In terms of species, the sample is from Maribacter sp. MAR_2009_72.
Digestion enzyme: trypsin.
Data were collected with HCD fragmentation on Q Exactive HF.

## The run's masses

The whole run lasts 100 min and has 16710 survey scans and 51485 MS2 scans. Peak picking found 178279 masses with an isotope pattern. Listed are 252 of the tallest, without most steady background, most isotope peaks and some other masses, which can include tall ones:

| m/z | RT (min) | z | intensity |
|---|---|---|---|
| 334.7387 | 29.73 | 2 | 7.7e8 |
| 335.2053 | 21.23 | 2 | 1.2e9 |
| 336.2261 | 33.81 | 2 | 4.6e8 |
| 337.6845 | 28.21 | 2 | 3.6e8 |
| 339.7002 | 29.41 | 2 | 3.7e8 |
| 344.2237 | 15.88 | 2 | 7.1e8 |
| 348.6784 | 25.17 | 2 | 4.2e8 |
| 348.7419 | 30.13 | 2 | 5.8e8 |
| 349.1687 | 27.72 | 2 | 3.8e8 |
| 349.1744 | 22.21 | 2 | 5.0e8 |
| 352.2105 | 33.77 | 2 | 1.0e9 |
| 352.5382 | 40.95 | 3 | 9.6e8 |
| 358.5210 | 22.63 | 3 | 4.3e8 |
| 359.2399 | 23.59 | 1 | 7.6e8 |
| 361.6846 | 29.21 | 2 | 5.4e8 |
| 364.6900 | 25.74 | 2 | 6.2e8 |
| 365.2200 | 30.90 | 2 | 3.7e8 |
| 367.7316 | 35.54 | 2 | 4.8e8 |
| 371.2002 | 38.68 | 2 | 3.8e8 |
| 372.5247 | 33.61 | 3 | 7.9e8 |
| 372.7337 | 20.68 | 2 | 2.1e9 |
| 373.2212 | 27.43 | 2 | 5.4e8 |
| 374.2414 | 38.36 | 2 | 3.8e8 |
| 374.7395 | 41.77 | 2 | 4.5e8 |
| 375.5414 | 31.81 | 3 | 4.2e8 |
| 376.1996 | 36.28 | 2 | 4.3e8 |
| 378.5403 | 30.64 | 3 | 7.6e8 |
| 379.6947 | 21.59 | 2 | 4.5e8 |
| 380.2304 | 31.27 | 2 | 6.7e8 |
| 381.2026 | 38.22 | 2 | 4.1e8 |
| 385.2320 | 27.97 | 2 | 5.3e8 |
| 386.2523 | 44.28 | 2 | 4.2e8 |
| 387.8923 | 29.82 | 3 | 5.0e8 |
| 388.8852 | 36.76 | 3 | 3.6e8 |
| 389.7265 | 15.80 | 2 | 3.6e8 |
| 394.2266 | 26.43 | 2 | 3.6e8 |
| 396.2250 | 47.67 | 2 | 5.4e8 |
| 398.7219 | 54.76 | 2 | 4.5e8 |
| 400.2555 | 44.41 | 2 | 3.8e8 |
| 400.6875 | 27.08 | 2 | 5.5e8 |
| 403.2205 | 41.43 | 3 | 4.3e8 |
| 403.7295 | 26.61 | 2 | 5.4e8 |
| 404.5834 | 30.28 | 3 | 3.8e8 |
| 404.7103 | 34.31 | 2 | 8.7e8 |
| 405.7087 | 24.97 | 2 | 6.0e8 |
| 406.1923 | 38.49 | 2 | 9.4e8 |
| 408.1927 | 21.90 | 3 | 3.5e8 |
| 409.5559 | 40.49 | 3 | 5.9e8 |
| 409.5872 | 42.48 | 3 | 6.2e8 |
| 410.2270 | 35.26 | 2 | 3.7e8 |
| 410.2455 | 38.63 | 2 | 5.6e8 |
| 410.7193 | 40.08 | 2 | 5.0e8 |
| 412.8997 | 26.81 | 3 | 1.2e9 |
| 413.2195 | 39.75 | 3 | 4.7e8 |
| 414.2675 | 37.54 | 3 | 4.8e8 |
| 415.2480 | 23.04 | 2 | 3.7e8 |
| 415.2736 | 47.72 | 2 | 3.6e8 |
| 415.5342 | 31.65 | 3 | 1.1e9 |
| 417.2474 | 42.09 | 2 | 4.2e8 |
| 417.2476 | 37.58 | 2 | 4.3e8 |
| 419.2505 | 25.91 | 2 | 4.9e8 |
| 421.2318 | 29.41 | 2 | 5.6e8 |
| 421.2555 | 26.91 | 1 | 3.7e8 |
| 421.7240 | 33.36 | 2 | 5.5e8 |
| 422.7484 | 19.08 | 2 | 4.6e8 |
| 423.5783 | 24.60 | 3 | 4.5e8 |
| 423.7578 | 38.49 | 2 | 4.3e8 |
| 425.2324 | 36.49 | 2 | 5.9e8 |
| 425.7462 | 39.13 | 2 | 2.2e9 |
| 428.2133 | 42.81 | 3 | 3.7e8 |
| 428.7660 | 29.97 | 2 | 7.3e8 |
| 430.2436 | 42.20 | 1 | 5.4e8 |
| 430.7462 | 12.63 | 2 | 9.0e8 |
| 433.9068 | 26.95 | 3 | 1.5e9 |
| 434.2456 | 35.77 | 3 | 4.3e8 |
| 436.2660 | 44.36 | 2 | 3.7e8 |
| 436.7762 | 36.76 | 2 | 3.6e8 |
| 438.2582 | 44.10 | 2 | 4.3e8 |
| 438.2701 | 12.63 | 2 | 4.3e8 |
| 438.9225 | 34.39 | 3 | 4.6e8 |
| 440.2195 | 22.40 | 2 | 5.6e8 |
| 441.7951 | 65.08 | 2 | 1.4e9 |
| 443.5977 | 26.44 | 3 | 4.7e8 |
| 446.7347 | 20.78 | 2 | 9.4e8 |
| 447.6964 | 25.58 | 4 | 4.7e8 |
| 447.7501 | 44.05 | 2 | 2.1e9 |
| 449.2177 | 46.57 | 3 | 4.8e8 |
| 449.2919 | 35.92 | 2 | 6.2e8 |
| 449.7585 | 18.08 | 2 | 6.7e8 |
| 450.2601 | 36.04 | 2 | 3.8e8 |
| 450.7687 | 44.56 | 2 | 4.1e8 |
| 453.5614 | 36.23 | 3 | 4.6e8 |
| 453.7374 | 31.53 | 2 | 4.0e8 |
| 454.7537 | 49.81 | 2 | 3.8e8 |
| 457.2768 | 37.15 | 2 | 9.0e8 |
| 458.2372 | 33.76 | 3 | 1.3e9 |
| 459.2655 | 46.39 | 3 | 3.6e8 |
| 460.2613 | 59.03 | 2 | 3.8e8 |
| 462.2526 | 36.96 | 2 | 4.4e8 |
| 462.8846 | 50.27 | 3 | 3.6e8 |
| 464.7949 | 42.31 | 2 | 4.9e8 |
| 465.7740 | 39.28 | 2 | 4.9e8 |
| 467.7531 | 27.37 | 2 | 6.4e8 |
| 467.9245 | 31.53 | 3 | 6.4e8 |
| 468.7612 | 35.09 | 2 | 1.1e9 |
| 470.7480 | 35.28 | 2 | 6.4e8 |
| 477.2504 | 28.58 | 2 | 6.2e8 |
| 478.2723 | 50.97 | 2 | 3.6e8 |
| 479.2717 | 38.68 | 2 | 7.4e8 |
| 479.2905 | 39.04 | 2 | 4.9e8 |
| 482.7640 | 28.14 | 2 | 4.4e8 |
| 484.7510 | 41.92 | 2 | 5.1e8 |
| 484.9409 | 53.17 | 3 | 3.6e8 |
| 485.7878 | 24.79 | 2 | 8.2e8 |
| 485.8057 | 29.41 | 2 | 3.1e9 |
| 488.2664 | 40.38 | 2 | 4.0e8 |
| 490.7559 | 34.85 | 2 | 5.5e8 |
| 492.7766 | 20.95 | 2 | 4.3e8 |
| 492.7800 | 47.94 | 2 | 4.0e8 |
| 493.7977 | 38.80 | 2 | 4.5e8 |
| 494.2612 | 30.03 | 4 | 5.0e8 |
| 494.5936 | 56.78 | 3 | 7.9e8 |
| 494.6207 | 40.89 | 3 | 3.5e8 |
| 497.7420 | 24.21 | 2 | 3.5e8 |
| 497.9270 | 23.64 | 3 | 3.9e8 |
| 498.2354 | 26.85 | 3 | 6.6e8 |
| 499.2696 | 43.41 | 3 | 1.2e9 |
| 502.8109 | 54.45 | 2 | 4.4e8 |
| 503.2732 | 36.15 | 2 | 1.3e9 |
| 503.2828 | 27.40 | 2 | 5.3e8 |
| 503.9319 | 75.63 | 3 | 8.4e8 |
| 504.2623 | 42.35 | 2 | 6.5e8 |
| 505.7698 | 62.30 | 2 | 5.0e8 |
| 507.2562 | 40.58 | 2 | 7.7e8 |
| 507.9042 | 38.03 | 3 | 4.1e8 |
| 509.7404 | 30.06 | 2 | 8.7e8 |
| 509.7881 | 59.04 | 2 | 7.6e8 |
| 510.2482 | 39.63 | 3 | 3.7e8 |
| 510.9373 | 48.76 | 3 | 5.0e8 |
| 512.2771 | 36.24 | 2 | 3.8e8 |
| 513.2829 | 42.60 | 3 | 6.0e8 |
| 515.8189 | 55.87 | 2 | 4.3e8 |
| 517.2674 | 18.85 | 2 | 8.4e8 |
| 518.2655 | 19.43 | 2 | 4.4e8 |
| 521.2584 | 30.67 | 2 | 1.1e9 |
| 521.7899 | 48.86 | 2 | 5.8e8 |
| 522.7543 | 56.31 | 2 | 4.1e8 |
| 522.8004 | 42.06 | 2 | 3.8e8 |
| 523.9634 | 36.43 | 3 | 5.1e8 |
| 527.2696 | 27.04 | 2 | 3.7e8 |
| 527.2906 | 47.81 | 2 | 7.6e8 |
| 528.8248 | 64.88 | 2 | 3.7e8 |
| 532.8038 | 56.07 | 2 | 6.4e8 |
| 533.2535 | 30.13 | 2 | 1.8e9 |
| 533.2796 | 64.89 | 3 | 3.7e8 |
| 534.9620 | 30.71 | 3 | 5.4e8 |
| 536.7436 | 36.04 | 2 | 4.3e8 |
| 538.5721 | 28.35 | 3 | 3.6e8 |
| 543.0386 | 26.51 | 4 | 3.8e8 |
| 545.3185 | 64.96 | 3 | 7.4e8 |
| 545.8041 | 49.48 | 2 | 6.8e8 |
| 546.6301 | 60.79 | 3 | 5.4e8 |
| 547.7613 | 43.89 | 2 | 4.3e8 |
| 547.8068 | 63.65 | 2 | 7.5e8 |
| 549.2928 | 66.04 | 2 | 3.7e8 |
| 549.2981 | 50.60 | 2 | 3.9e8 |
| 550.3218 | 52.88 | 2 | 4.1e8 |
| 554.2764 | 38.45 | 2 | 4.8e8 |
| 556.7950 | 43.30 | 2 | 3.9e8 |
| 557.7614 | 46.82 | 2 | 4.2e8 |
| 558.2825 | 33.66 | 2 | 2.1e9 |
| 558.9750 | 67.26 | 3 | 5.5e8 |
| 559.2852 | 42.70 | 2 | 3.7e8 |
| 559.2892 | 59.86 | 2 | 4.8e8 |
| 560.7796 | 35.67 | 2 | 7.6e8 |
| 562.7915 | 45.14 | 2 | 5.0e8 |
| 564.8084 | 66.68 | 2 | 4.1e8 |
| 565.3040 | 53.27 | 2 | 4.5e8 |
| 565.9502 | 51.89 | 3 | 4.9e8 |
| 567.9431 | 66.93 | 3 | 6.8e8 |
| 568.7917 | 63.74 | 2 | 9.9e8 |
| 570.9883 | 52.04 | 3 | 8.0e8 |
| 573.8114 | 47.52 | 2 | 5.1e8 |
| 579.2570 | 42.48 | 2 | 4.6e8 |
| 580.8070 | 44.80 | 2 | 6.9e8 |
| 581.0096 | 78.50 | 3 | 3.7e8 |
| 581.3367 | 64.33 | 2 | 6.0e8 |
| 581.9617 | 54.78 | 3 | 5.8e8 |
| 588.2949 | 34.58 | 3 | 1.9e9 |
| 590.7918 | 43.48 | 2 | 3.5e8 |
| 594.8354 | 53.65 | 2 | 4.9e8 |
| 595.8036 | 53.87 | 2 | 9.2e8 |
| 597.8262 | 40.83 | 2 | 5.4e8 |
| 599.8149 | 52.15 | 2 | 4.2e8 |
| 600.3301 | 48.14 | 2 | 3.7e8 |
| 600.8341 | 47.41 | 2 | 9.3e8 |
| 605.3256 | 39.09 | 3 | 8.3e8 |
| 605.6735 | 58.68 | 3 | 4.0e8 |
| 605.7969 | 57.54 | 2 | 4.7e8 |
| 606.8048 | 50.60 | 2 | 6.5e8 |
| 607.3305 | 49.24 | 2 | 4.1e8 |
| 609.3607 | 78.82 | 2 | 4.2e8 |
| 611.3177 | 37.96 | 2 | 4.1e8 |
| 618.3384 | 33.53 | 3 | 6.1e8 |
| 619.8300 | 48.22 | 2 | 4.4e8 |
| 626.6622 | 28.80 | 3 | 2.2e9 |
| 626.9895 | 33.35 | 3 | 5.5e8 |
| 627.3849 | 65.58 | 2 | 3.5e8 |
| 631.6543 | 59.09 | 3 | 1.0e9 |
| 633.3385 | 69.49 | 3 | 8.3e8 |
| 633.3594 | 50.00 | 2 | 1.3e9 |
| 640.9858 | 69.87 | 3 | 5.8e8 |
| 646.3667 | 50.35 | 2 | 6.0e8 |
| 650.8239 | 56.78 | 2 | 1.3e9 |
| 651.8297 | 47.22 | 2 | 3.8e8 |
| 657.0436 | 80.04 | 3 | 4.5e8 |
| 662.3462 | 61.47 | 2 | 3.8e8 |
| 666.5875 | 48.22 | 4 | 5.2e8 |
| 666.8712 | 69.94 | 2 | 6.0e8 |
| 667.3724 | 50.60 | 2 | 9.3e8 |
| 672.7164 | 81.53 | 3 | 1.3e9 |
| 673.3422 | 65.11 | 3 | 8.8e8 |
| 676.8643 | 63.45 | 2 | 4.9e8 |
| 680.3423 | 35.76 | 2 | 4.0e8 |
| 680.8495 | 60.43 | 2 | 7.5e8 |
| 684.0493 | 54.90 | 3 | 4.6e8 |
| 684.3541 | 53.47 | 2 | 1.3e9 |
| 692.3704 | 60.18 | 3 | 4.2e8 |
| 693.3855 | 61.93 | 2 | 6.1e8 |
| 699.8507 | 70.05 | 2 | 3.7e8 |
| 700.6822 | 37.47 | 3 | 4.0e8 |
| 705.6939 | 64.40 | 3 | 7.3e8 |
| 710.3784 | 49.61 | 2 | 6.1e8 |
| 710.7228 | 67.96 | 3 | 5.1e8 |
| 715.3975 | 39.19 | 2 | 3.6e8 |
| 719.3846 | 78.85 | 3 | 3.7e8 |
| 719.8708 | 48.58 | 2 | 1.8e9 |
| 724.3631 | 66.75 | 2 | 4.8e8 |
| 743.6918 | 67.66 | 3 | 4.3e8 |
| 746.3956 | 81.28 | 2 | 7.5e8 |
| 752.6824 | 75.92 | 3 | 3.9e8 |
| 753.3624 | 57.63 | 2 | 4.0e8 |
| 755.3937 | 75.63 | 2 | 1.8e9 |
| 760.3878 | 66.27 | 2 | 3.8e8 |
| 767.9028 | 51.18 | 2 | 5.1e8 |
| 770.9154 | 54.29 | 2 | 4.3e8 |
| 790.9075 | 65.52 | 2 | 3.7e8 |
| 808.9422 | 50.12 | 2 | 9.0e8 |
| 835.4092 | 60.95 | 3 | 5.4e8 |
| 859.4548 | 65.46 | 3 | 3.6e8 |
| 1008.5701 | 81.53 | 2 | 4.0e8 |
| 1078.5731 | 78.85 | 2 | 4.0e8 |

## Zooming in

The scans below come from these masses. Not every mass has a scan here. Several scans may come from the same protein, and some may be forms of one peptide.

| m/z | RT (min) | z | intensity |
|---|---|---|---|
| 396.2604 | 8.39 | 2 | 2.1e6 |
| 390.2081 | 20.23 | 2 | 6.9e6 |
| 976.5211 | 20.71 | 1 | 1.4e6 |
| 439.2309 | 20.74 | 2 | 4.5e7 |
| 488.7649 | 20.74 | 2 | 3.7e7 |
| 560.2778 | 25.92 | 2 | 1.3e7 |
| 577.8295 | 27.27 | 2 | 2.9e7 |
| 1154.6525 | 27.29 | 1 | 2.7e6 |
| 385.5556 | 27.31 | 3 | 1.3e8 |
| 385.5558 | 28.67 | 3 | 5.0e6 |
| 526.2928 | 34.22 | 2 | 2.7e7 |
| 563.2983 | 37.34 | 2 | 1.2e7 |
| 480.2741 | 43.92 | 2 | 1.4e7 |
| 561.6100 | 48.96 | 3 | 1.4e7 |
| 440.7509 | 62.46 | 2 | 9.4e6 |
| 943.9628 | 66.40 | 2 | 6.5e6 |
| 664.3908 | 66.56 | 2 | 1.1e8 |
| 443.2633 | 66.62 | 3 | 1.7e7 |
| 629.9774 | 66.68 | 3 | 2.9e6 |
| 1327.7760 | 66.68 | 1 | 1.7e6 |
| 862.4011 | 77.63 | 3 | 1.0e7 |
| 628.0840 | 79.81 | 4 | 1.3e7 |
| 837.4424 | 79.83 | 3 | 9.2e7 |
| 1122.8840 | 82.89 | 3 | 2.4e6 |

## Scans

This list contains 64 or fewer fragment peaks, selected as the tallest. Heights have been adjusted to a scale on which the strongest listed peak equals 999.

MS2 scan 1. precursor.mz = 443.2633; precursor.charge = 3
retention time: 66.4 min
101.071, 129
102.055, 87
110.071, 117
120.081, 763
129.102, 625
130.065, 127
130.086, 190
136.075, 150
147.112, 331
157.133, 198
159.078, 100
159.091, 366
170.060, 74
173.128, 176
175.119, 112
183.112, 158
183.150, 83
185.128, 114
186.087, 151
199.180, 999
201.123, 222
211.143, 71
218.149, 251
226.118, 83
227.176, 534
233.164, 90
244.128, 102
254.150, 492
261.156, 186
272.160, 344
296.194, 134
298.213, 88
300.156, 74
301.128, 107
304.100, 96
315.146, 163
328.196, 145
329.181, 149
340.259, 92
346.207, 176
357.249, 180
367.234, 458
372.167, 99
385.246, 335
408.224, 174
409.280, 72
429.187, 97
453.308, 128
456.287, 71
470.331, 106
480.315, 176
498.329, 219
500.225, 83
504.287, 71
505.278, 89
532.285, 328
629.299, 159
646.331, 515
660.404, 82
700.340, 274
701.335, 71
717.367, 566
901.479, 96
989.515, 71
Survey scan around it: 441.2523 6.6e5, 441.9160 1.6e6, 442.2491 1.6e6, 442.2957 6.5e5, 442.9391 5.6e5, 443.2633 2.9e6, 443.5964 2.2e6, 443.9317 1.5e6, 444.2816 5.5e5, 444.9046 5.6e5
What each peak is: a2 = 199.18; y1-H2O = 129.10; y6 = 717.37; b2 = 227.18; y5 = 646.33; int. LSA-H2O = 254.15; imm(W) = 159.09; int. LSA = 272.16; int. LLSA = 385.25; y1 = 147.11; y4 = 532.29; y6-NH3 = 700.34; y2 = 218.15; y2-NH3 = 201.12; b5 = 498.33; int. AL-CO = 157.13; y1-NH3 = 130.09; y3 = 346.21; b5-H2O = 480.32; int. WQ = 315.15; y5-NH3 = 629.30; int. AN = 186.09; y3-NH3 = 329.18; y3-H2O = 328.20; imm(Q) = 101.07; int. AL = 185.13; int. NW = 301.13; a5 = 470.33; int. SA = 159.08; int. ANW = 372.17; int. NWQ = 429.19; y8 = 901.48; b3 = 340.26; int. ANWQ = 500.23; b4-H2O = 409.28
Peptide: LLLSALANWQAK, probability 99%
Source protein: Large ribosomal subunit protein uL22 (rplV, A0A1H4NAY2, Maribacter dokdonensis)

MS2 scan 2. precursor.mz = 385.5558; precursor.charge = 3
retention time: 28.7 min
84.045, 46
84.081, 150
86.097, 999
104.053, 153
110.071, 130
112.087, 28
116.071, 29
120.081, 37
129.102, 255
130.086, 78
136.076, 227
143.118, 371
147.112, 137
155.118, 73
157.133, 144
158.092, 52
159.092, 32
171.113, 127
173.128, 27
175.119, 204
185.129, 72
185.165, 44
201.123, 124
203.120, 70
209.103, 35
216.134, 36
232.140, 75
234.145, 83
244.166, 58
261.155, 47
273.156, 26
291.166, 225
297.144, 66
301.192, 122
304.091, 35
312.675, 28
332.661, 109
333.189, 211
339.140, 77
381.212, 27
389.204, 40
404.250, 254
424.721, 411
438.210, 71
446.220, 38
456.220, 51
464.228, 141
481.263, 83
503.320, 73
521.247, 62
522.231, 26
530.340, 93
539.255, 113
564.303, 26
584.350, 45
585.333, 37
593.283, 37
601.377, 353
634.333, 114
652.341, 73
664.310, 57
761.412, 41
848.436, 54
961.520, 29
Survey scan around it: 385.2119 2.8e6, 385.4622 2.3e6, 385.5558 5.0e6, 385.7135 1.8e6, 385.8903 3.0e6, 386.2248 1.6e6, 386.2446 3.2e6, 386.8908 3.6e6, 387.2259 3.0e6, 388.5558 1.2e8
What each peak is: imm(L/I) = 86.10; y1-H2O = 129.10; y4 = 404.25; y3 = 291.17; imm(K-NH3) = 84.08; y1 = 147.11; imm(H) = 110.07; b6-H2O = 634.33; b5 = 539.26; y2 = 234.15; y1-NH3 = 130.09; b3 = 339.14; b6 = 652.34; y5 = 503.32; b4 = 438.21; b5-H2O = 521.25; y2-H2O = 216.13; b5-NH3 = 522.23; y3-H2O = 273.16
Peptide: SNHVTLVLGSK, probability 99%
Source protein: Large ribosomal subunit protein uL22 (rplV, A0A1H4NAY2, Maribacter dokdonensis)
Probable co-eluting peptide: ALAHSRPDIIMTGR, 4+, precursor 385.21. Ions: y1 = 175.12; b2 = 185.13; y2 = 232.14; y3 = 333.19; y4 = 464.23; b8 = 848.44; b9 = 961.52

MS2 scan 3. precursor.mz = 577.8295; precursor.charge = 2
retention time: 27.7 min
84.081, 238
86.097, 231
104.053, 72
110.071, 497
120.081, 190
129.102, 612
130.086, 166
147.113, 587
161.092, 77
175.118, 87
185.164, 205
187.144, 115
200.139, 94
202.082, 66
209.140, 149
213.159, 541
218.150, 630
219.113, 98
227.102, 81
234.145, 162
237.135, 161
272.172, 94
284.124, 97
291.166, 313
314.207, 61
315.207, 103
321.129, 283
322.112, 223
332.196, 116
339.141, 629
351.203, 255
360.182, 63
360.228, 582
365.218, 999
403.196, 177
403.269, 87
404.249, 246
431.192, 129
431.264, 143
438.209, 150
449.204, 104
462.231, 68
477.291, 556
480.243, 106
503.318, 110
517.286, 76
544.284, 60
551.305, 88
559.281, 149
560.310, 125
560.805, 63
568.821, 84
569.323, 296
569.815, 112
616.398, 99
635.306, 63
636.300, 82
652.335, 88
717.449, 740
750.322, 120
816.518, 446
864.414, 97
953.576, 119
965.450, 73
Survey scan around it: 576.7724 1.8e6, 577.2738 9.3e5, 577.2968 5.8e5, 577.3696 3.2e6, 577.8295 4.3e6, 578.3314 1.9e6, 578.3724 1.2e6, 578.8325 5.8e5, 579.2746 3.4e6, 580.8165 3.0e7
Same neutral mass as scan 2, in a different charge state. The peaks in common include that scan's b3, b4, b6, y1, y2, y3, y4 and y5.
What each peak is: y7 = 717.45; b3 = 339.14; y1-H2O = 129.10; y1 = 147.11; y9++ = 477.29; int. LV = 213.16; imm(H) = 110.07; y8 = 816.52; y3 = 291.17; b3-H2O = 321.13; y4 = 404.25; imm(K-NH3) = 84.08; imm(L/I) = 86.10; b3-NH3 = 322.11; int. LV-CO = 185.16; y1-NH3 = 130.09; y2 = 234.15; int. HV = 237.14; b4 = 438.21; int. HV-CO = 209.14; y9 = 953.58; y5 = 503.32; y6 = 616.40; b6 = 652.34; prec-H2O++ = 568.82; b2 = 202.08; int. VTL = 314.21
Peptide: SNHVTLVLGSK, probability 99%
Source protein: Large ribosomal subunit protein uL22 (rplV, A0A1H4NAY2, Maribacter dokdonensis)

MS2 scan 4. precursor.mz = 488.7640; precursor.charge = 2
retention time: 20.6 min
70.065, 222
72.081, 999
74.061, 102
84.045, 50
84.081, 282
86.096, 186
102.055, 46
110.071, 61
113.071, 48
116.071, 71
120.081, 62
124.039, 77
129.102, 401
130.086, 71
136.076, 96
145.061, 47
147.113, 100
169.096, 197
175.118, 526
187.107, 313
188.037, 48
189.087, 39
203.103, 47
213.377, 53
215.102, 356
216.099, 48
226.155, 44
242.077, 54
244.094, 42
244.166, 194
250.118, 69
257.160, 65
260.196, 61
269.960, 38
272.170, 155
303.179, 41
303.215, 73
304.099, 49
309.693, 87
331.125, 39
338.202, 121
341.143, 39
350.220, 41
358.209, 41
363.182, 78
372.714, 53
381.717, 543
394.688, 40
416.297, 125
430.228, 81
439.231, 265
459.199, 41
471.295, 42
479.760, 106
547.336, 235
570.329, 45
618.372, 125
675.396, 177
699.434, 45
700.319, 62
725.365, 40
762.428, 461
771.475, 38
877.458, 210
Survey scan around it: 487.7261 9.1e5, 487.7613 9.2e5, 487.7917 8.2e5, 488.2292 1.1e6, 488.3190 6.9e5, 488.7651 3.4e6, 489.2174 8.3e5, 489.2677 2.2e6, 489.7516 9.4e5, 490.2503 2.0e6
What each peak is: imm(V) = 72.08; y7++ = 381.72; y1 = 175.12; y7 = 762.43; b2 = 215.10; a2 = 187.11; imm(K-NH3) = 84.08; y8++ = 439.23; y4 = 547.34; y8 = 877.46; imm(L/I) = 86.10; y6 = 675.40; y3 = 416.30; y5 = 618.37; y6++ = 338.20; prec-H2O++ = 479.76; y5++ = 309.69; y8-H2O++ = 430.23; y2 = 303.22; y7-H2O++ = 372.71; int. SGA = 216.10; int. SG = 145.06; int. DSGA = 331.13; b4-H2O = 341.14
Peptide: VDSGAMLKR, probability 99%
Source protein: Large ribosomal subunit protein uL22 (rplV, A0A1H4NAY2, Maribacter dokdonensis)

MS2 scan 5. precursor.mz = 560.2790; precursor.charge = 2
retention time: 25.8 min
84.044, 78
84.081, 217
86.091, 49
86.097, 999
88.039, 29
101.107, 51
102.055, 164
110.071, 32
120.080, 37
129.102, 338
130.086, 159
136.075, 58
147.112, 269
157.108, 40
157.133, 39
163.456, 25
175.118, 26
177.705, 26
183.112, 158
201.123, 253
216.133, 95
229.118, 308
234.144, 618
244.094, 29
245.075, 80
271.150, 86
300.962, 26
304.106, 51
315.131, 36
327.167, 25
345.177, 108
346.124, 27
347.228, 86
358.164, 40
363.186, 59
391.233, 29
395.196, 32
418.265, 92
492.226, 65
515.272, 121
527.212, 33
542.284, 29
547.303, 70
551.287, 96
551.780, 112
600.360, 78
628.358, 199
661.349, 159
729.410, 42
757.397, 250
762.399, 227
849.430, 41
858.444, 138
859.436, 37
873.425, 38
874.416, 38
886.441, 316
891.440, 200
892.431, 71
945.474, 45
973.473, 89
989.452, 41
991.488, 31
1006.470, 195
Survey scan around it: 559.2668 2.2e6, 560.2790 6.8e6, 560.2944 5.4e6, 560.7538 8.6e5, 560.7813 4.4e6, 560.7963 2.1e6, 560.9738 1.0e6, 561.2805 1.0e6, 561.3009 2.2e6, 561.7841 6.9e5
What each peak is: imm(L/I) = 86.10; y2 = 234.14; y1-H2O = 129.10; b2 = 229.12; y1 = 147.11; a2 = 201.12; y7 = 762.40; imm(K-NH3) = 84.08; y8 = 891.44; y9 = 1006.47; imm(E) = 102.06; y6 = 661.35; y1-NH3 = 130.09; y2-H2O = 216.13; y4 = 418.27; y3 = 347.23; int. DE = 245.08; imm(E-H2O) = 84.04; y5 = 547.30; imm(K) = 101.11; b3 = 358.16; y8-NH3 = 874.42; y8-H2O = 873.43; int. NEA = 315.13; imm(D) = 88.04; int. NE = 244.09; int. DET = 346.12
Peptide: LDETNEALSK, probability 99%
Probable co-eluting peptide: RNPFIEESK, 2+, precursor 560.29. Ions: b2 = 271.15; y3 = 363.19; y4 = 492.23; b4 = 515.27; b5 = 628.36; b6 = 757.40; y7 = 849.43; b7 = 886.44; b8 = 973.47

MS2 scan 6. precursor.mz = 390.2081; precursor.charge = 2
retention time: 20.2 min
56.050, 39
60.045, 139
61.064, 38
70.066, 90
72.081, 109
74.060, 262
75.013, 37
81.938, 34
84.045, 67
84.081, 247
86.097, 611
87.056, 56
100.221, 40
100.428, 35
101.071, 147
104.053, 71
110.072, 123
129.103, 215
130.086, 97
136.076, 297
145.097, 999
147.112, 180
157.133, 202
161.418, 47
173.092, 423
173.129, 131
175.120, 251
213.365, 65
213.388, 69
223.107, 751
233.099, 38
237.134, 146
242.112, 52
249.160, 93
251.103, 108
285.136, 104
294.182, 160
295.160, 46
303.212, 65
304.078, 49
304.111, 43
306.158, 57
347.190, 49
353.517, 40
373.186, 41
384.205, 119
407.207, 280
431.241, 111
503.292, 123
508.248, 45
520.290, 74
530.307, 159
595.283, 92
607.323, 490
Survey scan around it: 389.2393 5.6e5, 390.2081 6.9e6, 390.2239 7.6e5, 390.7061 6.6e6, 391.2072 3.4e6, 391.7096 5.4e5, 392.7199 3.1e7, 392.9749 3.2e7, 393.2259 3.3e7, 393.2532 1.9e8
What each peak is: a2 = 145.10; imm(L/I) = 86.10; y5 = 607.32; b2 = 173.09; y3 = 407.21; a1 = 74.06; y1 = 175.12; imm(S) = 60.05; y4 = 520.29; imm(M) = 104.05; y2 = 306.16; b3-H2O = 242.11; y5-H2O++ = 295.16
Peptide: TASITMR, probability 98%
Source protein: SIMPL domain-containing protein (V1I91_15125, A0ABU7IY14, Maribacter cobaltidurans)

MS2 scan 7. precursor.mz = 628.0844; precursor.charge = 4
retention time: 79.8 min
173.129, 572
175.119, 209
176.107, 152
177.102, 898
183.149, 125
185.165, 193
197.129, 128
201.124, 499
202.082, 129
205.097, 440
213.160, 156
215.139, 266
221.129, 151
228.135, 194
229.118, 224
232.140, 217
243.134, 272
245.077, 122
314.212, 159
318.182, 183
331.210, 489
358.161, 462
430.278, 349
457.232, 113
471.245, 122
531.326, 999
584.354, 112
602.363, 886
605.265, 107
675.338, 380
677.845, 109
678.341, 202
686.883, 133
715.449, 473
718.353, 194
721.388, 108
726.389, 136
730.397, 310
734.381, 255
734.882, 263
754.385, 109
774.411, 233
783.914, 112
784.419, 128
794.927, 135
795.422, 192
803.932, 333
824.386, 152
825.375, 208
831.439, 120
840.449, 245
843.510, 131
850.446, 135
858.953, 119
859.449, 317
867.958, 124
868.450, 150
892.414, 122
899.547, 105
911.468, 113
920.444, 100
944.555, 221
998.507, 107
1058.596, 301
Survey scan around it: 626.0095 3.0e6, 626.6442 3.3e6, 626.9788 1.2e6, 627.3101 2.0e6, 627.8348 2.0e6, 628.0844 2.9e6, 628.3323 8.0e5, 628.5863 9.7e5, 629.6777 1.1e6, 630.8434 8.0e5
What each peak is: y5 = 531.33; a2 = 177.10; y6 = 602.36; int. TV-CO = 173.13; int. TV = 201.12; y3 = 331.21; y7 = 715.45; int. LED = 358.16; b2 = 205.10; b6 = 675.34; y4 = 430.28; y15++ = 803.93; y16-NH3++ = 859.45; y14++ = 730.40; y10 = 1058.60; int. LE = 243.13; int. LE-CO = 215.14; b7 = 774.41; int. DL = 229.12; y9 = 944.56; y2 = 232.14; y1 = 175.12; int. VQ = 228.14; int. LV-CO = 185.17; y15-NH3++ = 795.42; b3 = 318.18; int. LV = 213.16; y15-H2O++ = 794.93; y13++ = 686.88; y8 = 843.51; y16++ = 867.96; int. LEDL = 471.25; int. ED = 245.08; y16-H2O++ = 858.95; int. EDLV = 457.23; y6-H2O = 584.35; y14-H2O++ = 721.39
Peptide: GFLEDLVQFSADKNTQLATVVGR with an M+1 precursor, probability 99%

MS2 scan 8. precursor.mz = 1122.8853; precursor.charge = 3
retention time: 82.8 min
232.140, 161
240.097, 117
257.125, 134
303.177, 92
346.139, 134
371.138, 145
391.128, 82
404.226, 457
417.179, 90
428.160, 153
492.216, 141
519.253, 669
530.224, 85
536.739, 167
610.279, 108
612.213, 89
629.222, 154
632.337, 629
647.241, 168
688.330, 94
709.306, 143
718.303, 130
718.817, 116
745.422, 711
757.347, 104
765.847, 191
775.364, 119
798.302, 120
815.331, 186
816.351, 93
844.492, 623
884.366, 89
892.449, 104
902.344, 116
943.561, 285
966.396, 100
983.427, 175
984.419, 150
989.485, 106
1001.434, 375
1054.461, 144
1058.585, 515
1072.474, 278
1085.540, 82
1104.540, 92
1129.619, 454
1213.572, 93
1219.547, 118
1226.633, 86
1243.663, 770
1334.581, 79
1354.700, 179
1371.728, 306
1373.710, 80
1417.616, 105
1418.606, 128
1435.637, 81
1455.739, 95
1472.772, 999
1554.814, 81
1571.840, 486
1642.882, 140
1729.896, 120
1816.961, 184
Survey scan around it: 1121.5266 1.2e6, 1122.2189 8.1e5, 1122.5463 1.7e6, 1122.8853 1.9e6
What each peak is: y14 = 1472.77; y12 = 1243.66; y7 = 745.42; y5 = 519.25; y6 = 632.34; y8 = 844.49; y10 = 1058.59; y15 = 1571.84; y4 = 404.23; y11 = 1129.62; b10 = 1001.43; y13 = 1371.73; y9 = 943.56; b11 = 1072.47; b8 = 815.33; y18 = 1816.96; y13-NH3 = 1354.70; b10-H2O = 983.43; b6 = 647.24; y2 = 232.14; b4-NH3 = 428.16; b10-NH3 = 984.42; b3-NH3 = 371.14; b11-H2O = 1054.46; y16 = 1642.88; b2 = 257.13; b14-NH3 = 1418.61; b8-NH3 = 798.30; y17 = 1729.90; b12 = 1219.55; b2-NH3 = 240.10; b14-H2O = 1417.62; y14-NH3 = 1455.74; y3 = 303.18; b9-H2O = 884.37; y12-NH3 = 1226.63; int. MGSD = 391.13; y15-NH3 = 1554.81; b14 = 1435.64; b13 = 1334.58
Peptide: QQMGSDPASVAFDTLSSAVTQNADVVIIDTAGR with an M+2 precursor, probability 99%

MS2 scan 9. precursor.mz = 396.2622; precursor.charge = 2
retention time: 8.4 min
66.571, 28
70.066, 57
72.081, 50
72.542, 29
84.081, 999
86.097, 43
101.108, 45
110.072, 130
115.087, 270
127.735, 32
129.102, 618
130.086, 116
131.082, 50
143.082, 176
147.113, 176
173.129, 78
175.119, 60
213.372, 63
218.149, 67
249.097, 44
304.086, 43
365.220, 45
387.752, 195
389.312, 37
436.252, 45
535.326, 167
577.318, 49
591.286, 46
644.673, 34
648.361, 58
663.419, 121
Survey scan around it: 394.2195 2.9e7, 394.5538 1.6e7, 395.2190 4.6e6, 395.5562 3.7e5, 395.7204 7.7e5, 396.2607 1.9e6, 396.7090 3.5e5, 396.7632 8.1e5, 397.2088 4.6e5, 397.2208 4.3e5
What each peak is: imm(K-NH3) = 84.08; y1-H2O = 129.10; prec-NH3++ = 387.75; y1 = 147.11; y5 = 535.33; y6 = 663.42; y1-NH3 = 130.09; y2 = 218.15; imm(V) = 72.08; y4 = 436.25; a1 = 101.11; y3 = 365.22
Peptide: KKVAFAK, probability 99%
Source protein: Large ribosomal subunit protein uL22 (rplV, A0A1H4NAY2, Maribacter dokdonensis)

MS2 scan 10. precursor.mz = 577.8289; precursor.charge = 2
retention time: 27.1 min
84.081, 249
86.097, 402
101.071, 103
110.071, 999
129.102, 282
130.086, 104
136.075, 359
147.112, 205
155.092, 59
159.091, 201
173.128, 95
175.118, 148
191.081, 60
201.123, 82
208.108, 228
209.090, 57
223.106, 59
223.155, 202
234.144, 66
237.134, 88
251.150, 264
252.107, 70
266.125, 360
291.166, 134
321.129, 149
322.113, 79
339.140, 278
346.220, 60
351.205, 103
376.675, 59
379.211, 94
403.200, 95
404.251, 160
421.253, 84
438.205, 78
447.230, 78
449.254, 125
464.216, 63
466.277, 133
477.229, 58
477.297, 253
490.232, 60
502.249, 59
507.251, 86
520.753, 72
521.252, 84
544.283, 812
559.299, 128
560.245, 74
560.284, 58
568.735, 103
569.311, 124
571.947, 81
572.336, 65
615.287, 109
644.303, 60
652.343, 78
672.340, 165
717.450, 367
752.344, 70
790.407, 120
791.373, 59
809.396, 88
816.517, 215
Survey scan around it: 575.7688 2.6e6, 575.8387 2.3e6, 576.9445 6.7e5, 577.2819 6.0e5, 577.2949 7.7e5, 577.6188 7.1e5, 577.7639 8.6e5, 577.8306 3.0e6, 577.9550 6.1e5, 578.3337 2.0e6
The same precursor as scan 3. The peaks in common include that scan's b6, y1, y2, y3, y4, y7, y8 and y9++.
What each peak is: imm(H) = 110.07; imm(L/I) = 86.10; y7 = 717.45; y1-H2O = 129.10; b3 = 339.14; y9++ = 477.30; imm(K-NH3) = 84.08; y8 = 816.52; y1 = 147.11; y4 = 404.25; b3-H2O = 321.13; y3 = 291.17; prec-NH3++ = 569.31; y1-NH3 = 130.09; b5-H2O = 521.25; b3-NH3 = 322.11; b4 = 438.21; b6 = 652.34; y2 = 234.14
Peptide: SNHVTLVLGSK, probability 99%
Source protein: Large ribosomal subunit protein uL22 (rplV, A0A1H4NAY2, Maribacter dokdonensis)

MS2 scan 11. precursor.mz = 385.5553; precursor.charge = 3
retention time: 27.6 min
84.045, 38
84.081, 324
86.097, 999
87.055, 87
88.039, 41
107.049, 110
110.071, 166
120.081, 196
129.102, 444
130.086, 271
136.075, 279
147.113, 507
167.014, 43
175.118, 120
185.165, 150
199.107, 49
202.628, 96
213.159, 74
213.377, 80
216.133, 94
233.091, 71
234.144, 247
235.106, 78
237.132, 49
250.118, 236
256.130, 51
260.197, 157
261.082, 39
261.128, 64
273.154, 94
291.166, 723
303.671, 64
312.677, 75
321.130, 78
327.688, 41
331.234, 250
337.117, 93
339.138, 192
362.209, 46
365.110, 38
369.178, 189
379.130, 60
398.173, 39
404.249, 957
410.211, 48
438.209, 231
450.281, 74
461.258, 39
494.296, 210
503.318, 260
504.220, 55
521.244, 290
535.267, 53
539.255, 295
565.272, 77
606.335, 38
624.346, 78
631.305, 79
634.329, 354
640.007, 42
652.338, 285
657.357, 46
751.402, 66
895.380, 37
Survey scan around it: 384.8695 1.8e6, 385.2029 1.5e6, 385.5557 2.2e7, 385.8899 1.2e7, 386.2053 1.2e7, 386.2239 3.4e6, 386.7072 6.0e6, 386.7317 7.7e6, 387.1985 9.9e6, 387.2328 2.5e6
Same neutral mass as scan 3, in a different charge state and at about the same time. The peaks in common include that scan's b3, b4, b6, y1, y2, y3, y4 and y5.
What each peak is: imm(L/I) = 86.10; y4 = 404.25; y3 = 291.17; y1 = 147.11; y1-H2O = 129.10; b6-H2O = 634.33; imm(K-NH3) = 84.08; b5 = 539.26; b5-H2O = 521.24; b6 = 652.34; y1-NH3 = 130.09; y5 = 503.32; y2 = 234.14; b4 = 438.21; b3 = 339.14; imm(H) = 110.07; int. LV-CO = 185.17; y4++ = 202.63; y3-H2O = 273.15; y2-H2O = 216.13; imm(N) = 87.06; b3-H2O = 321.13; a6 = 624.35; int. LV = 213.16; b7 = 751.40; b5-H2O++ = 261.13; int. HV = 237.13; a4 = 410.21; b9++ = 461.26
Peptide: SNHVTLVLGSK, probability 99%
Source protein: Large ribosomal subunit protein uL22 (rplV, A0A1H4NAY2, Maribacter dokdonensis)

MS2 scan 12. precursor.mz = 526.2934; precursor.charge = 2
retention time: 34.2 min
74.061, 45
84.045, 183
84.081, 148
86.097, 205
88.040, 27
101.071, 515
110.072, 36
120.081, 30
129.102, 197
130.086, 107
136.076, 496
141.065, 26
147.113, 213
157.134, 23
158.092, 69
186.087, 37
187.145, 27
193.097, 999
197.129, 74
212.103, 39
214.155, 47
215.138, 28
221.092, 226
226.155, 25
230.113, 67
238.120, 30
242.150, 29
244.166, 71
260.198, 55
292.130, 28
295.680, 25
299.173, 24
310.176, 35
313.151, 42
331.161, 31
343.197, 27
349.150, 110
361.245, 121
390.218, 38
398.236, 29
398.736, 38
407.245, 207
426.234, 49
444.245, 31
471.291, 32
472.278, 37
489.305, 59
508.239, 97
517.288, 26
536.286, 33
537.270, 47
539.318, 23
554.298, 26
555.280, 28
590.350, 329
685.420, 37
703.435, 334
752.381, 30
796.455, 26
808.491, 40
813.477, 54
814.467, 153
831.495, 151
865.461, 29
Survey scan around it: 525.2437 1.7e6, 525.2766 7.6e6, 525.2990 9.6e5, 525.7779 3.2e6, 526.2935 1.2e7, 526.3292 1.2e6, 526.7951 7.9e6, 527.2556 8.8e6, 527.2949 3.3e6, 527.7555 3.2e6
What each peak is: a2 = 193.10; imm(Q) = 101.07; imm(Y) = 136.08; y6 = 703.44; y5 = 590.35; b2 = 221.09; y1 = 147.11; y7-H2O++ = 407.25; imm(L/I) = 86.10; y1-H2O = 129.10; imm(Q-NH3) = 84.05; y7-NH3 = 814.47; y7 = 831.50; imm(K-NH3) = 84.08; y3 = 361.25; b3 = 349.15; y1-NH3 = 130.09; int. LT-H2O = 197.13; int. TQ = 230.11; y4 = 489.31; y2 = 260.20; y7-H2O = 813.48; int. QL-CO = 214.16; imm(T) = 74.06; int. TQT-H2O = 313.15; int. TQ-H2O = 212.10; y6-H2O = 685.42; y4-NH3 = 472.28; y4-H2O = 471.29; int. LTQT = 444.25; int. TQT = 331.16; int. QL = 242.15; int. YQ = 292.13; int. LT = 215.14; int. QLT = 343.20; int. LT-CO = 187.15; prec-H2O++ = 517.29; y5++ = 295.68
Peptide: GYQLTQTLK, probability 85%; else GYQLTQTIK, probability 15%
Mass alone cannot separate the I and L versions.
Source protein: SIMPL domain-containing protein (V1I91_15125, A0ABU7IY14, Maribacter cobaltidurans)

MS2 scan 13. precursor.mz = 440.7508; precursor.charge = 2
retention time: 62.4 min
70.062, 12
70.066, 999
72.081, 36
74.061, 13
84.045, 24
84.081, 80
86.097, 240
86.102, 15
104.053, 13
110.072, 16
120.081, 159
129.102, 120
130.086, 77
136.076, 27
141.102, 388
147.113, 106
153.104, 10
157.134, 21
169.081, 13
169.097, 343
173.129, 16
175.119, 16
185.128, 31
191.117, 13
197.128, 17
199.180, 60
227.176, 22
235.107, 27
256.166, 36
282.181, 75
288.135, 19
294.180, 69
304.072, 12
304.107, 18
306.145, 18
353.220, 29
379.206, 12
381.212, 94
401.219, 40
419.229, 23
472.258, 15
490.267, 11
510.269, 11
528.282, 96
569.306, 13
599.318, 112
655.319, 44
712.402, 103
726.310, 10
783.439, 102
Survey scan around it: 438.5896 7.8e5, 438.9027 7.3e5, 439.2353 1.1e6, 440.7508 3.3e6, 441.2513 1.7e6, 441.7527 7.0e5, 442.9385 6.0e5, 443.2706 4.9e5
What each peak is: imm(P) = 70.07; a2 = 141.10; b2 = 169.10; imm(L/I) = 86.10; imm(F) = 120.08; y1-H2O = 129.10; y5 = 599.32; y1 = 147.11; y6 = 712.40; y7 = 783.44; y4 = 528.28; y3 = 381.21; imm(K-NH3) = 84.08; y1-NH3 = 130.09; b3 = 282.18; y2 = 294.18; int. ALA = 256.17; int. AL = 185.13; b4 = 353.22; int. FS = 235.11; int. LAFS = 419.23; int. AL-CO = 157.13; int. AFS-H2O = 288.14; int. AFS = 306.15; b6-H2O = 569.31; y4-H2O = 510.27
Peptide: PALAFSFK, probability 99%

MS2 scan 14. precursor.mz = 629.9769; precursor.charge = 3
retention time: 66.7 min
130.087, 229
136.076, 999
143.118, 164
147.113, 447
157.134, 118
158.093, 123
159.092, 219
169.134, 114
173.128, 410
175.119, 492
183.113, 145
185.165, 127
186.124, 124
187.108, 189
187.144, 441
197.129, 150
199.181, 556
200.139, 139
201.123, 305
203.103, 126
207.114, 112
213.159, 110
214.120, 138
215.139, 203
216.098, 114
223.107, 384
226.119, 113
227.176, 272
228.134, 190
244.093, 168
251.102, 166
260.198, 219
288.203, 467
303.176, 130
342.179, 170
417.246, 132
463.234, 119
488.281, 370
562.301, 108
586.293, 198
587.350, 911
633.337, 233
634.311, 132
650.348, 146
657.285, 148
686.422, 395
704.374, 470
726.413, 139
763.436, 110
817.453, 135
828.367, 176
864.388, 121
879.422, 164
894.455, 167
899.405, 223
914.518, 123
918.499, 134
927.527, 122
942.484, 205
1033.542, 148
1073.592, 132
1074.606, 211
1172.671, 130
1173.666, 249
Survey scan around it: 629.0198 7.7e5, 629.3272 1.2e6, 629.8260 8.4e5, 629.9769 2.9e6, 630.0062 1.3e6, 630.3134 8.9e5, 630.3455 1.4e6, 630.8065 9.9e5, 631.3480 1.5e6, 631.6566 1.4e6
What each peak is: y5 = 587.35; y1 = 175.12; y2 = 288.20; y6 = 686.42; y4 = 488.28; b2 = 244.09; b6 = 657.29; y3 = 417.25; y1-NH3 = 158.09; a2 = 216.10
Peptide: NEDANLEDADLVVAEIR with an M+2 precursor, probability 98%
Source protein: Large ribosomal subunit protein uL22 (rplV, A0A1H4NAY2, Maribacter dokdonensis)

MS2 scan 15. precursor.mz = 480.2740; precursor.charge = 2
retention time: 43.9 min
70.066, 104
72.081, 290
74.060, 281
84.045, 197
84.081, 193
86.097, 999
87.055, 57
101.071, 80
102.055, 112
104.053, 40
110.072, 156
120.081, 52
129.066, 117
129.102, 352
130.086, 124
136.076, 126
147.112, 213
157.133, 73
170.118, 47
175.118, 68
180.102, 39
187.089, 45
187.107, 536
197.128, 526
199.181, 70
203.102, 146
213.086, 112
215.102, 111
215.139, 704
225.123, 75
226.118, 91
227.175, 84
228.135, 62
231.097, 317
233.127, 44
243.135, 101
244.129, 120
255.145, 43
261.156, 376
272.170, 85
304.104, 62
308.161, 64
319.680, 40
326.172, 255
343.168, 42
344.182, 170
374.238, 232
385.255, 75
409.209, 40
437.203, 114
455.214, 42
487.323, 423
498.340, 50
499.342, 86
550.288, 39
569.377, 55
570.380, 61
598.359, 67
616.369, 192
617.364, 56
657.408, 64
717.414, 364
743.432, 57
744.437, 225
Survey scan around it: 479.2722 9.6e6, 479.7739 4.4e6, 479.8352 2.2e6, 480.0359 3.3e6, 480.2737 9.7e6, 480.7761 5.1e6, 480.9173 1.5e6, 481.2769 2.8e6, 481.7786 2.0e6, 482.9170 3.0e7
What each peak is: imm(L/I) = 86.10; a2 = 215.14; y4 = 487.32; y2 = 261.16; y6 = 717.41; y1-H2O = 129.10; int. TE = 231.10; imm(T) = 74.06; b3-H2O = 326.17; y3 = 374.24; y1 = 147.11; imm(E-H2O) = 84.05; imm(K-NH3) = 84.08; y5 = 616.37; b3 = 344.18; int. TE-CO = 203.10; y1-NH3 = 130.09; y2-NH3 = 244.13; int. TE-H2O = 213.09; a1 = 102.06; b2 = 243.14; int. LL = 227.18; b2-H2O = 225.12; int. LL-CO = 199.18; y5-H2O = 598.36; int. LN = 228.14; imm(N) = 87.06; b4-H2O = 455.21
Peptide: EITELLNK, probability 98%
Source protein: SIMPL domain-containing protein (V1I91_15125, A0ABU7IY14, Maribacter cobaltidurans)

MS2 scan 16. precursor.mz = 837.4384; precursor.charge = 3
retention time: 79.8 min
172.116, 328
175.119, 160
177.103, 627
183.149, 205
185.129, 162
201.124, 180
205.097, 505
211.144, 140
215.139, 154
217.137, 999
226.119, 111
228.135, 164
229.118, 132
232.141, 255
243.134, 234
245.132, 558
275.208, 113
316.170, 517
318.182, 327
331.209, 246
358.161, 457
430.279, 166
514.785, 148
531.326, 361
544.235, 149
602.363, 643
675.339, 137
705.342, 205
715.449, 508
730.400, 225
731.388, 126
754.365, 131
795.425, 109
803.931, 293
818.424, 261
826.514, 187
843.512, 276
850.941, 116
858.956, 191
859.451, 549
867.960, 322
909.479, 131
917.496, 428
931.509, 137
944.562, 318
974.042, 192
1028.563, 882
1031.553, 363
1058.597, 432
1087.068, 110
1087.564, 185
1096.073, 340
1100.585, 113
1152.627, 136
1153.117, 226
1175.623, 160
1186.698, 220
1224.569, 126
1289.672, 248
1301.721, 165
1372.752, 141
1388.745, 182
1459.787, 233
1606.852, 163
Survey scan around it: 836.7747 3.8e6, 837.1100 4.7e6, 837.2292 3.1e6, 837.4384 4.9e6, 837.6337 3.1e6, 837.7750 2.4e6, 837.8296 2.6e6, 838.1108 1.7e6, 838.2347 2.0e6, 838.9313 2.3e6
What each peak is: y6 = 602.36; a2 = 177.10; y16-NH3++ = 859.45; y7 = 715.45; b2 = 205.10; int. LED = 358.16; y10 = 1058.60; y17++ = 917.50; y19++ = 1031.55; y5 = 531.33; y20++ = 1096.07; b3 = 318.18; y16++ = 867.96; y9 = 944.56; y15++ = 803.93; y8 = 843.51; y2 = 232.14; y3 = 331.21; int. LE = 243.13; y14 = 1459.79; y14++ = 730.40; y11 = 1186.70; y18++ = 974.04; y16-H2O++ = 858.96; y20-NH3++ = 1087.56; int. TV = 201.12; y4 = 430.28; y12 = 1301.72; int. VQ = 228.14; y15 = 1606.85; int. LA = 185.13; y1 = 175.12; int. LE-CO = 215.14; b5-H2O = 544.24; y13 = 1372.75; b6 = 675.34; y21++ = 1152.63; int. DL = 229.12; y20-H2O++ = 1087.07; y15-NH3++ = 795.43
Peptide: GFLEDLVQFSADKNTQLATVVGR with an M+2 precursor, probability 99%

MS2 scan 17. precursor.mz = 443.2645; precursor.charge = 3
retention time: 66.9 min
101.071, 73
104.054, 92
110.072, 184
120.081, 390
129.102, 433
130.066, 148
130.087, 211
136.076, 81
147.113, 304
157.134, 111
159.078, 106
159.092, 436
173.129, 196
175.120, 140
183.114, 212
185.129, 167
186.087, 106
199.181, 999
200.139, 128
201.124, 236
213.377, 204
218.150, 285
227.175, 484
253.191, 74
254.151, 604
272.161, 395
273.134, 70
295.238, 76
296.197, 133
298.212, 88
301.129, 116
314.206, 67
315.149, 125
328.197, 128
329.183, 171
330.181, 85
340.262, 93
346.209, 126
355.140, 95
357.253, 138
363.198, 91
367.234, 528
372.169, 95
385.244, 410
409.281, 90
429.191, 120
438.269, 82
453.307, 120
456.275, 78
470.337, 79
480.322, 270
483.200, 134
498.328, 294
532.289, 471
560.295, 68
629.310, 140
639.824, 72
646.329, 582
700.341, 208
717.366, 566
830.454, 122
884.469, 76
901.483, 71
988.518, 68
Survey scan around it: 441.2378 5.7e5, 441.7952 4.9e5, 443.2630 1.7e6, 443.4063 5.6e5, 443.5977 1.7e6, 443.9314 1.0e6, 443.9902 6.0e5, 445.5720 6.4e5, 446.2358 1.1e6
Same precursor as scan 1. The peaks in common include that scan's b5, y1, y2, y3, y4, y5, y6 and y8.
What each peak is: a2 = 199.18; int. LSA-H2O = 254.15; y5 = 646.33; y6 = 717.37; b2 = 227.18; y4 = 532.29; imm(W) = 159.09; y1-H2O = 129.10; int. LLSA = 385.24; int. LSA = 272.16; y1 = 147.11; b5 = 498.33; y2 = 218.15; b5-H2O = 480.32; y2-NH3 = 201.12; y1-NH3 = 130.09; y6-NH3 = 700.34; y3-NH3 = 329.18; int. AL = 185.13; y5-NH3 = 629.31; int. LLS-H2O = 296.20; y3-H2O = 328.20; y2-H2O = 200.14; y3 = 346.21; y7 = 830.45; int. NWQ = 429.19; int. NW = 301.13; int. AL-CO = 157.13; int. AN = 186.09; int. SA = 159.08; int. ANW = 372.17; b3 = 340.26; b4-H2O = 409.28; a5 = 470.34; y8-NH3 = 884.47; imm(Q) = 101.07; y8 = 901.48; int. NW-CO = 273.13; y9 = 988.52; int. LLS = 314.21
Peptide: LLLSALANWQAK, probability 99%
Source protein: Large ribosomal subunit protein uL22 (rplV, A0A1H4NAY2, Maribacter dokdonensis)

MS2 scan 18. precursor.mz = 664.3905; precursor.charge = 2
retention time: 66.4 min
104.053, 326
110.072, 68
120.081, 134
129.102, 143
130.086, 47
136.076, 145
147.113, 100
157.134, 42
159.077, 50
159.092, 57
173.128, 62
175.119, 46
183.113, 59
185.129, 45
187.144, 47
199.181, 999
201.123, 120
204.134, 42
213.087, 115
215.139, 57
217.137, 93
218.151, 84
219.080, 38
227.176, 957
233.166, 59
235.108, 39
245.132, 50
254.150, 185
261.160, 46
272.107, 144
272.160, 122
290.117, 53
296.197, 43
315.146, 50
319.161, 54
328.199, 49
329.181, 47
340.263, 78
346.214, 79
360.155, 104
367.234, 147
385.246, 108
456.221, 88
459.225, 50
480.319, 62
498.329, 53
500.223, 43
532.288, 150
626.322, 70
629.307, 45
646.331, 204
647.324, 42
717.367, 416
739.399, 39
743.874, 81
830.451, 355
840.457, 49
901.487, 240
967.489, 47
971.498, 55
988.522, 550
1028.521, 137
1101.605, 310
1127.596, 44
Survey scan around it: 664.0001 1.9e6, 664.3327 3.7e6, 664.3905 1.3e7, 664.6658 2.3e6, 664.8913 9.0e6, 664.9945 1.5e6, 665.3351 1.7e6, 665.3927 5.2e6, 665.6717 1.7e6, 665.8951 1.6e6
Same neutral mass as scan 1, in a different charge state and at about the same time. The peaks in common include scan 1's b3, b5, y1, y2, y4, y5, y6 and y8.
What each peak is: a2 = 199.18; b2 = 227.18; y9 = 988.52; y6 = 717.37; y7 = 830.45; y10 = 1101.61; y8 = 901.49; y5 = 646.33; int. LSA-H2O = 254.15; y4 = 532.29; y1-H2O = 129.10; int. LSA = 272.16; y2-NH3 = 201.12; int. LLSA = 385.25; y1 = 147.11; y2 = 218.15; b3 = 340.26; b5-H2O = 480.32; imm(W) = 159.09; y9-NH3 = 971.50; b5 = 498.33; int. SA = 159.08; int. WQ = 315.15; y3-H2O = 328.20; y3-NH3 = 329.18; y1-NH3 = 130.09; y5-NH3 = 629.31; int. AL = 185.13; int. ANWQ = 500.22; int. AL-CO = 157.13
Peptide: LLLSALANWQAK, probability 99%
Source protein: Large ribosomal subunit protein uL22 (rplV, A0A1H4NAY2, Maribacter dokdonensis)

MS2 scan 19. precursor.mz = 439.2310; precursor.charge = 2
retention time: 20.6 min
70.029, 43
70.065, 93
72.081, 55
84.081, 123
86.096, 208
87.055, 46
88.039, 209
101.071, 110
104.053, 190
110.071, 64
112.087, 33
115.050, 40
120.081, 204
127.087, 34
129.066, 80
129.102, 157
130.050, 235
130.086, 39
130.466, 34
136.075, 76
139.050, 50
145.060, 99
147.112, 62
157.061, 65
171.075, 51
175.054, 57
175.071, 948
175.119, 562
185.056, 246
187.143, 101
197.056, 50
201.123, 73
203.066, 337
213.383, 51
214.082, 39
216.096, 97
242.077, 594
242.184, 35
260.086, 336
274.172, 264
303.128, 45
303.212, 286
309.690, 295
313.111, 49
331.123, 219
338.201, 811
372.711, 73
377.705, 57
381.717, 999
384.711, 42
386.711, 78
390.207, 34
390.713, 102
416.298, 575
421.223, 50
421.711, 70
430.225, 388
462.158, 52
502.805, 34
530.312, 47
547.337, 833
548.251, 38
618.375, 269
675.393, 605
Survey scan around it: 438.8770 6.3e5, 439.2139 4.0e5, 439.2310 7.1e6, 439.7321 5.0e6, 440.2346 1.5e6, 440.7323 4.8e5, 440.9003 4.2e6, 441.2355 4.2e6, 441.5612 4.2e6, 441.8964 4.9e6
Compared with scan 4, the neutral mass is about 99.07 Da lighter. The two peak together, so the shorter may have broken off the longer in the ion source. The peaks in common include scan 4's y2, y3, y4, y5, y5++, y6, y6++ and y7++.
What each peak is: y7++ = 381.72; a2 = 175.07; y4 = 547.34; y6++ = 338.20; y6 = 675.39; b3-H2O = 242.08; y3 = 416.30; y1 = 175.12; prec-H2O++ = 430.23; b2 = 203.07; b3 = 260.09; y5++ = 309.69; y2 = 303.21; y5 = 618.38; y4++ = 274.17; b2-H2O = 185.06; b4 = 331.12; a1 = 88.04; imm(L/I) = 86.10; imm(M) = 104.05; imm(K-NH3) = 84.08; int. GA-CO = 101.07; int. SG = 145.06; int. SGA = 216.10; int. GA = 129.07; y7-H2O++ = 372.71; b4-H2O = 313.11; y4-NH3 = 530.31; a4 = 303.13; int. LK = 242.18; imm(R-NH3) = 112.09
Peptide: DSGAMLKR, probability 99%
Source protein: Large ribosomal subunit protein uL22 (rplV, A0A1H4NAY2, Maribacter dokdonensis)

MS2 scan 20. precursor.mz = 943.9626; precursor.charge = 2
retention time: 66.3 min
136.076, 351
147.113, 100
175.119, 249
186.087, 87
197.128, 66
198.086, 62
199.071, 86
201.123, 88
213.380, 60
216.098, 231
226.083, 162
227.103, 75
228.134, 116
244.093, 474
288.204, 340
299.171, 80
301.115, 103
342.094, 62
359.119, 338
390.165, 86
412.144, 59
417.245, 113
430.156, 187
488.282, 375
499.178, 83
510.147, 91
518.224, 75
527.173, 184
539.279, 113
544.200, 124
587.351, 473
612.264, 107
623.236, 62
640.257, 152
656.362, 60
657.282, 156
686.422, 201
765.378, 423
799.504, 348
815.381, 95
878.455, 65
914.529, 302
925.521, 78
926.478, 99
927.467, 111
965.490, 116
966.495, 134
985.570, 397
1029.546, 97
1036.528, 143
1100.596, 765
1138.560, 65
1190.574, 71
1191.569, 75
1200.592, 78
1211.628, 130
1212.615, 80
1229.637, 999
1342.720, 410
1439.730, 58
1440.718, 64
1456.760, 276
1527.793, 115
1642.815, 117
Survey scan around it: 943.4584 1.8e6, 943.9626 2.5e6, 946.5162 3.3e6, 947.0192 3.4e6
What each peak is: y11 = 1229.64; y10 = 1100.60; b2 = 244.09; y5 = 587.35; y12 = 1342.72; y9 = 985.57; y4 = 488.28; y7 = 799.50; y2 = 288.20; b3 = 359.12; y8 = 914.53; y13 = 1456.76; y1 = 175.12; a2 = 216.10; y6 = 686.42; b4 = 430.16; b5-NH3 = 527.17; b2-H2O = 226.08; b6 = 657.28; b6-NH3 = 640.26; y11-H2O = 1211.63; b5 = 544.20; y15 = 1642.82; int. NL = 228.13; y14 = 1527.79; y3 = 417.25; int. DAN = 301.12; int. AN = 186.09; y11-NH3 = 1212.62; int. ANL = 299.17; b3-NH3 = 342.09; b4-H2O = 412.14; y13-NH3 = 1439.73
Peptide: NEDANLEDADLVVAEIR with an M+1 precursor, probability 99%
Source protein: Large ribosomal subunit protein uL22 (rplV, A0A1H4NAY2, Maribacter dokdonensis)

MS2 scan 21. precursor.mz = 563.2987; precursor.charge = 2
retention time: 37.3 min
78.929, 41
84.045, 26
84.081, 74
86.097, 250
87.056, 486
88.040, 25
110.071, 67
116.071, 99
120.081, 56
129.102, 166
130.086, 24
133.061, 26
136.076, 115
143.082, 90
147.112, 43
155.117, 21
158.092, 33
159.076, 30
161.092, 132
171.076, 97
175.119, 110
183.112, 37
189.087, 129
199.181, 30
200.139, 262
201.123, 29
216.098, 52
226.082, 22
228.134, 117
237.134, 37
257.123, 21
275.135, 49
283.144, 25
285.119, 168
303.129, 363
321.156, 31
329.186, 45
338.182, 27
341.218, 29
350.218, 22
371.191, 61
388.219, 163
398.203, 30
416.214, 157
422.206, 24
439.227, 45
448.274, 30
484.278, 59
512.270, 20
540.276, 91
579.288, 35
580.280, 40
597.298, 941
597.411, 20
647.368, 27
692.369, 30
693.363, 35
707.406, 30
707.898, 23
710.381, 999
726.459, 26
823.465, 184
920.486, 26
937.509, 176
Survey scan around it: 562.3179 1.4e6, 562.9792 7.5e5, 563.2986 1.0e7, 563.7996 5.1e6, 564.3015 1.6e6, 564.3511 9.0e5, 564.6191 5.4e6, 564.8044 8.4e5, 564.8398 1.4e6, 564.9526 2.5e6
What each peak is: y6 = 710.38; y5 = 597.30; imm(N) = 87.06; b3 = 303.13; int. NI-CO = 200.14; imm(L/I) = 86.10; y7 = 823.47; y8 = 937.51; b3-H2O = 285.12; a4 = 388.22; b4 = 416.21; a2 = 161.09; b2 = 189.09; int. NI = 228.13; imm(Y) = 136.08; y1 = 175.12; b2-H2O = 171.08; y4 = 540.28; int. TN = 216.10; a3 = 275.14; y3 = 439.23; y5-H2O = 579.29; y1-NH3 = 158.09; y2-NH3 = 321.16; b4-H2O = 398.20; y6-H2O = 692.37; int. GT = 159.08; int. NIL = 341.22; y2 = 338.18; y8-NH3 = 920.49; y3-NH3 = 422.21; b5-NH3 = 512.27
Peptide: STNILGTTYR, probability 99%
Source protein: 1-acyl-sn-glycerol-3-phosphate acyltransferase (CJ263_07260, A0A223V3Q4, Maribacter cobaltidurans)

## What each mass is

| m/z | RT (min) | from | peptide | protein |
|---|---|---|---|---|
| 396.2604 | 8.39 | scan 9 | KKVAFAK | rplV |
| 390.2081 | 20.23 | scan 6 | TASITMR | SIMPL domain-containing protein (A0ABU7IY14) |
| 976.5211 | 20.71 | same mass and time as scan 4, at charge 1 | VDSGAMLKR | rplV |
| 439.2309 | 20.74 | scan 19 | DSGAMLKR | rplV |
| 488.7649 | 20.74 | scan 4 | VDSGAMLKR | rplV |
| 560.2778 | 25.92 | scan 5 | LDETNEALSK | - |
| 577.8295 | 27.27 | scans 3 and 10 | SNHVTLVLGSK | rplV |
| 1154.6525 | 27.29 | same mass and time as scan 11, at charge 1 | SNHVTLVLGSK | rplV |
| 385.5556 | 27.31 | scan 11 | SNHVTLVLGSK | rplV |
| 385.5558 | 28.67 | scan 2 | SNHVTLVLGSK | rplV |
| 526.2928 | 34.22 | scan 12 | GYQLTQTLK | SIMPL domain-containing protein (A0ABU7IY14) |
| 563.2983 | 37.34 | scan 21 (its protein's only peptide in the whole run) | STNILGTTYR | 1-acyl-sn-glycerol-3-phosphate acyltransferase (A0A223V3Q4) (rests on one peptide) |
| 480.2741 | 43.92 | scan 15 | EITELLNK | SIMPL domain-containing protein (A0ABU7IY14) |
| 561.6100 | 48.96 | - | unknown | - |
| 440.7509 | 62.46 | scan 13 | PALAFSFK | - |
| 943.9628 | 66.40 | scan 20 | NEDANLEDADLVVAEIR with an M+1 precursor | rplV |
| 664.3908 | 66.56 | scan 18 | LLLSALANWQAK | rplV |
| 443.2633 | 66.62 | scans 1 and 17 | LLLSALANWQAK | rplV |
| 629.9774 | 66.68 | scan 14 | NEDANLEDADLVVAEIR with an M+2 precursor | rplV |
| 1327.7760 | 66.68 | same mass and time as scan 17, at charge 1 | LLLSALANWQAK | rplV |
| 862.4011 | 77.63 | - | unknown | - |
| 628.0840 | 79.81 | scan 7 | GFLEDLVQFSADKNTQLATVVGR with an M+1 precursor | - |
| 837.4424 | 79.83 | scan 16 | GFLEDLVQFSADKNTQLATVVGR with an M+2 precursor | - |
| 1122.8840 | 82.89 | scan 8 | QQMGSDPASVAFDTLSSAVTQNADVVIIDTAGR with an M+2 precursor | - |

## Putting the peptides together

- Scans 1, 2, 3, 4, 9, 10, 11, 14, 17, 18, 19 and 20: 6 peptides of Large ribosomal subunit protein uL22 (rplV, A0A1H4NAY2, Maribacter dokdonensis). These scans cover residues 17-23, 67-104 and 120-130 of its 135 residues.
- Scans 6, 12 and 15: 3 peptides of SIMPL domain-containing protein (V1I91_15125, A0ABU7IY14, Maribacter cobaltidurans). These scans cover residues 117-125, 140-147 and 229-235 of its 241 residues.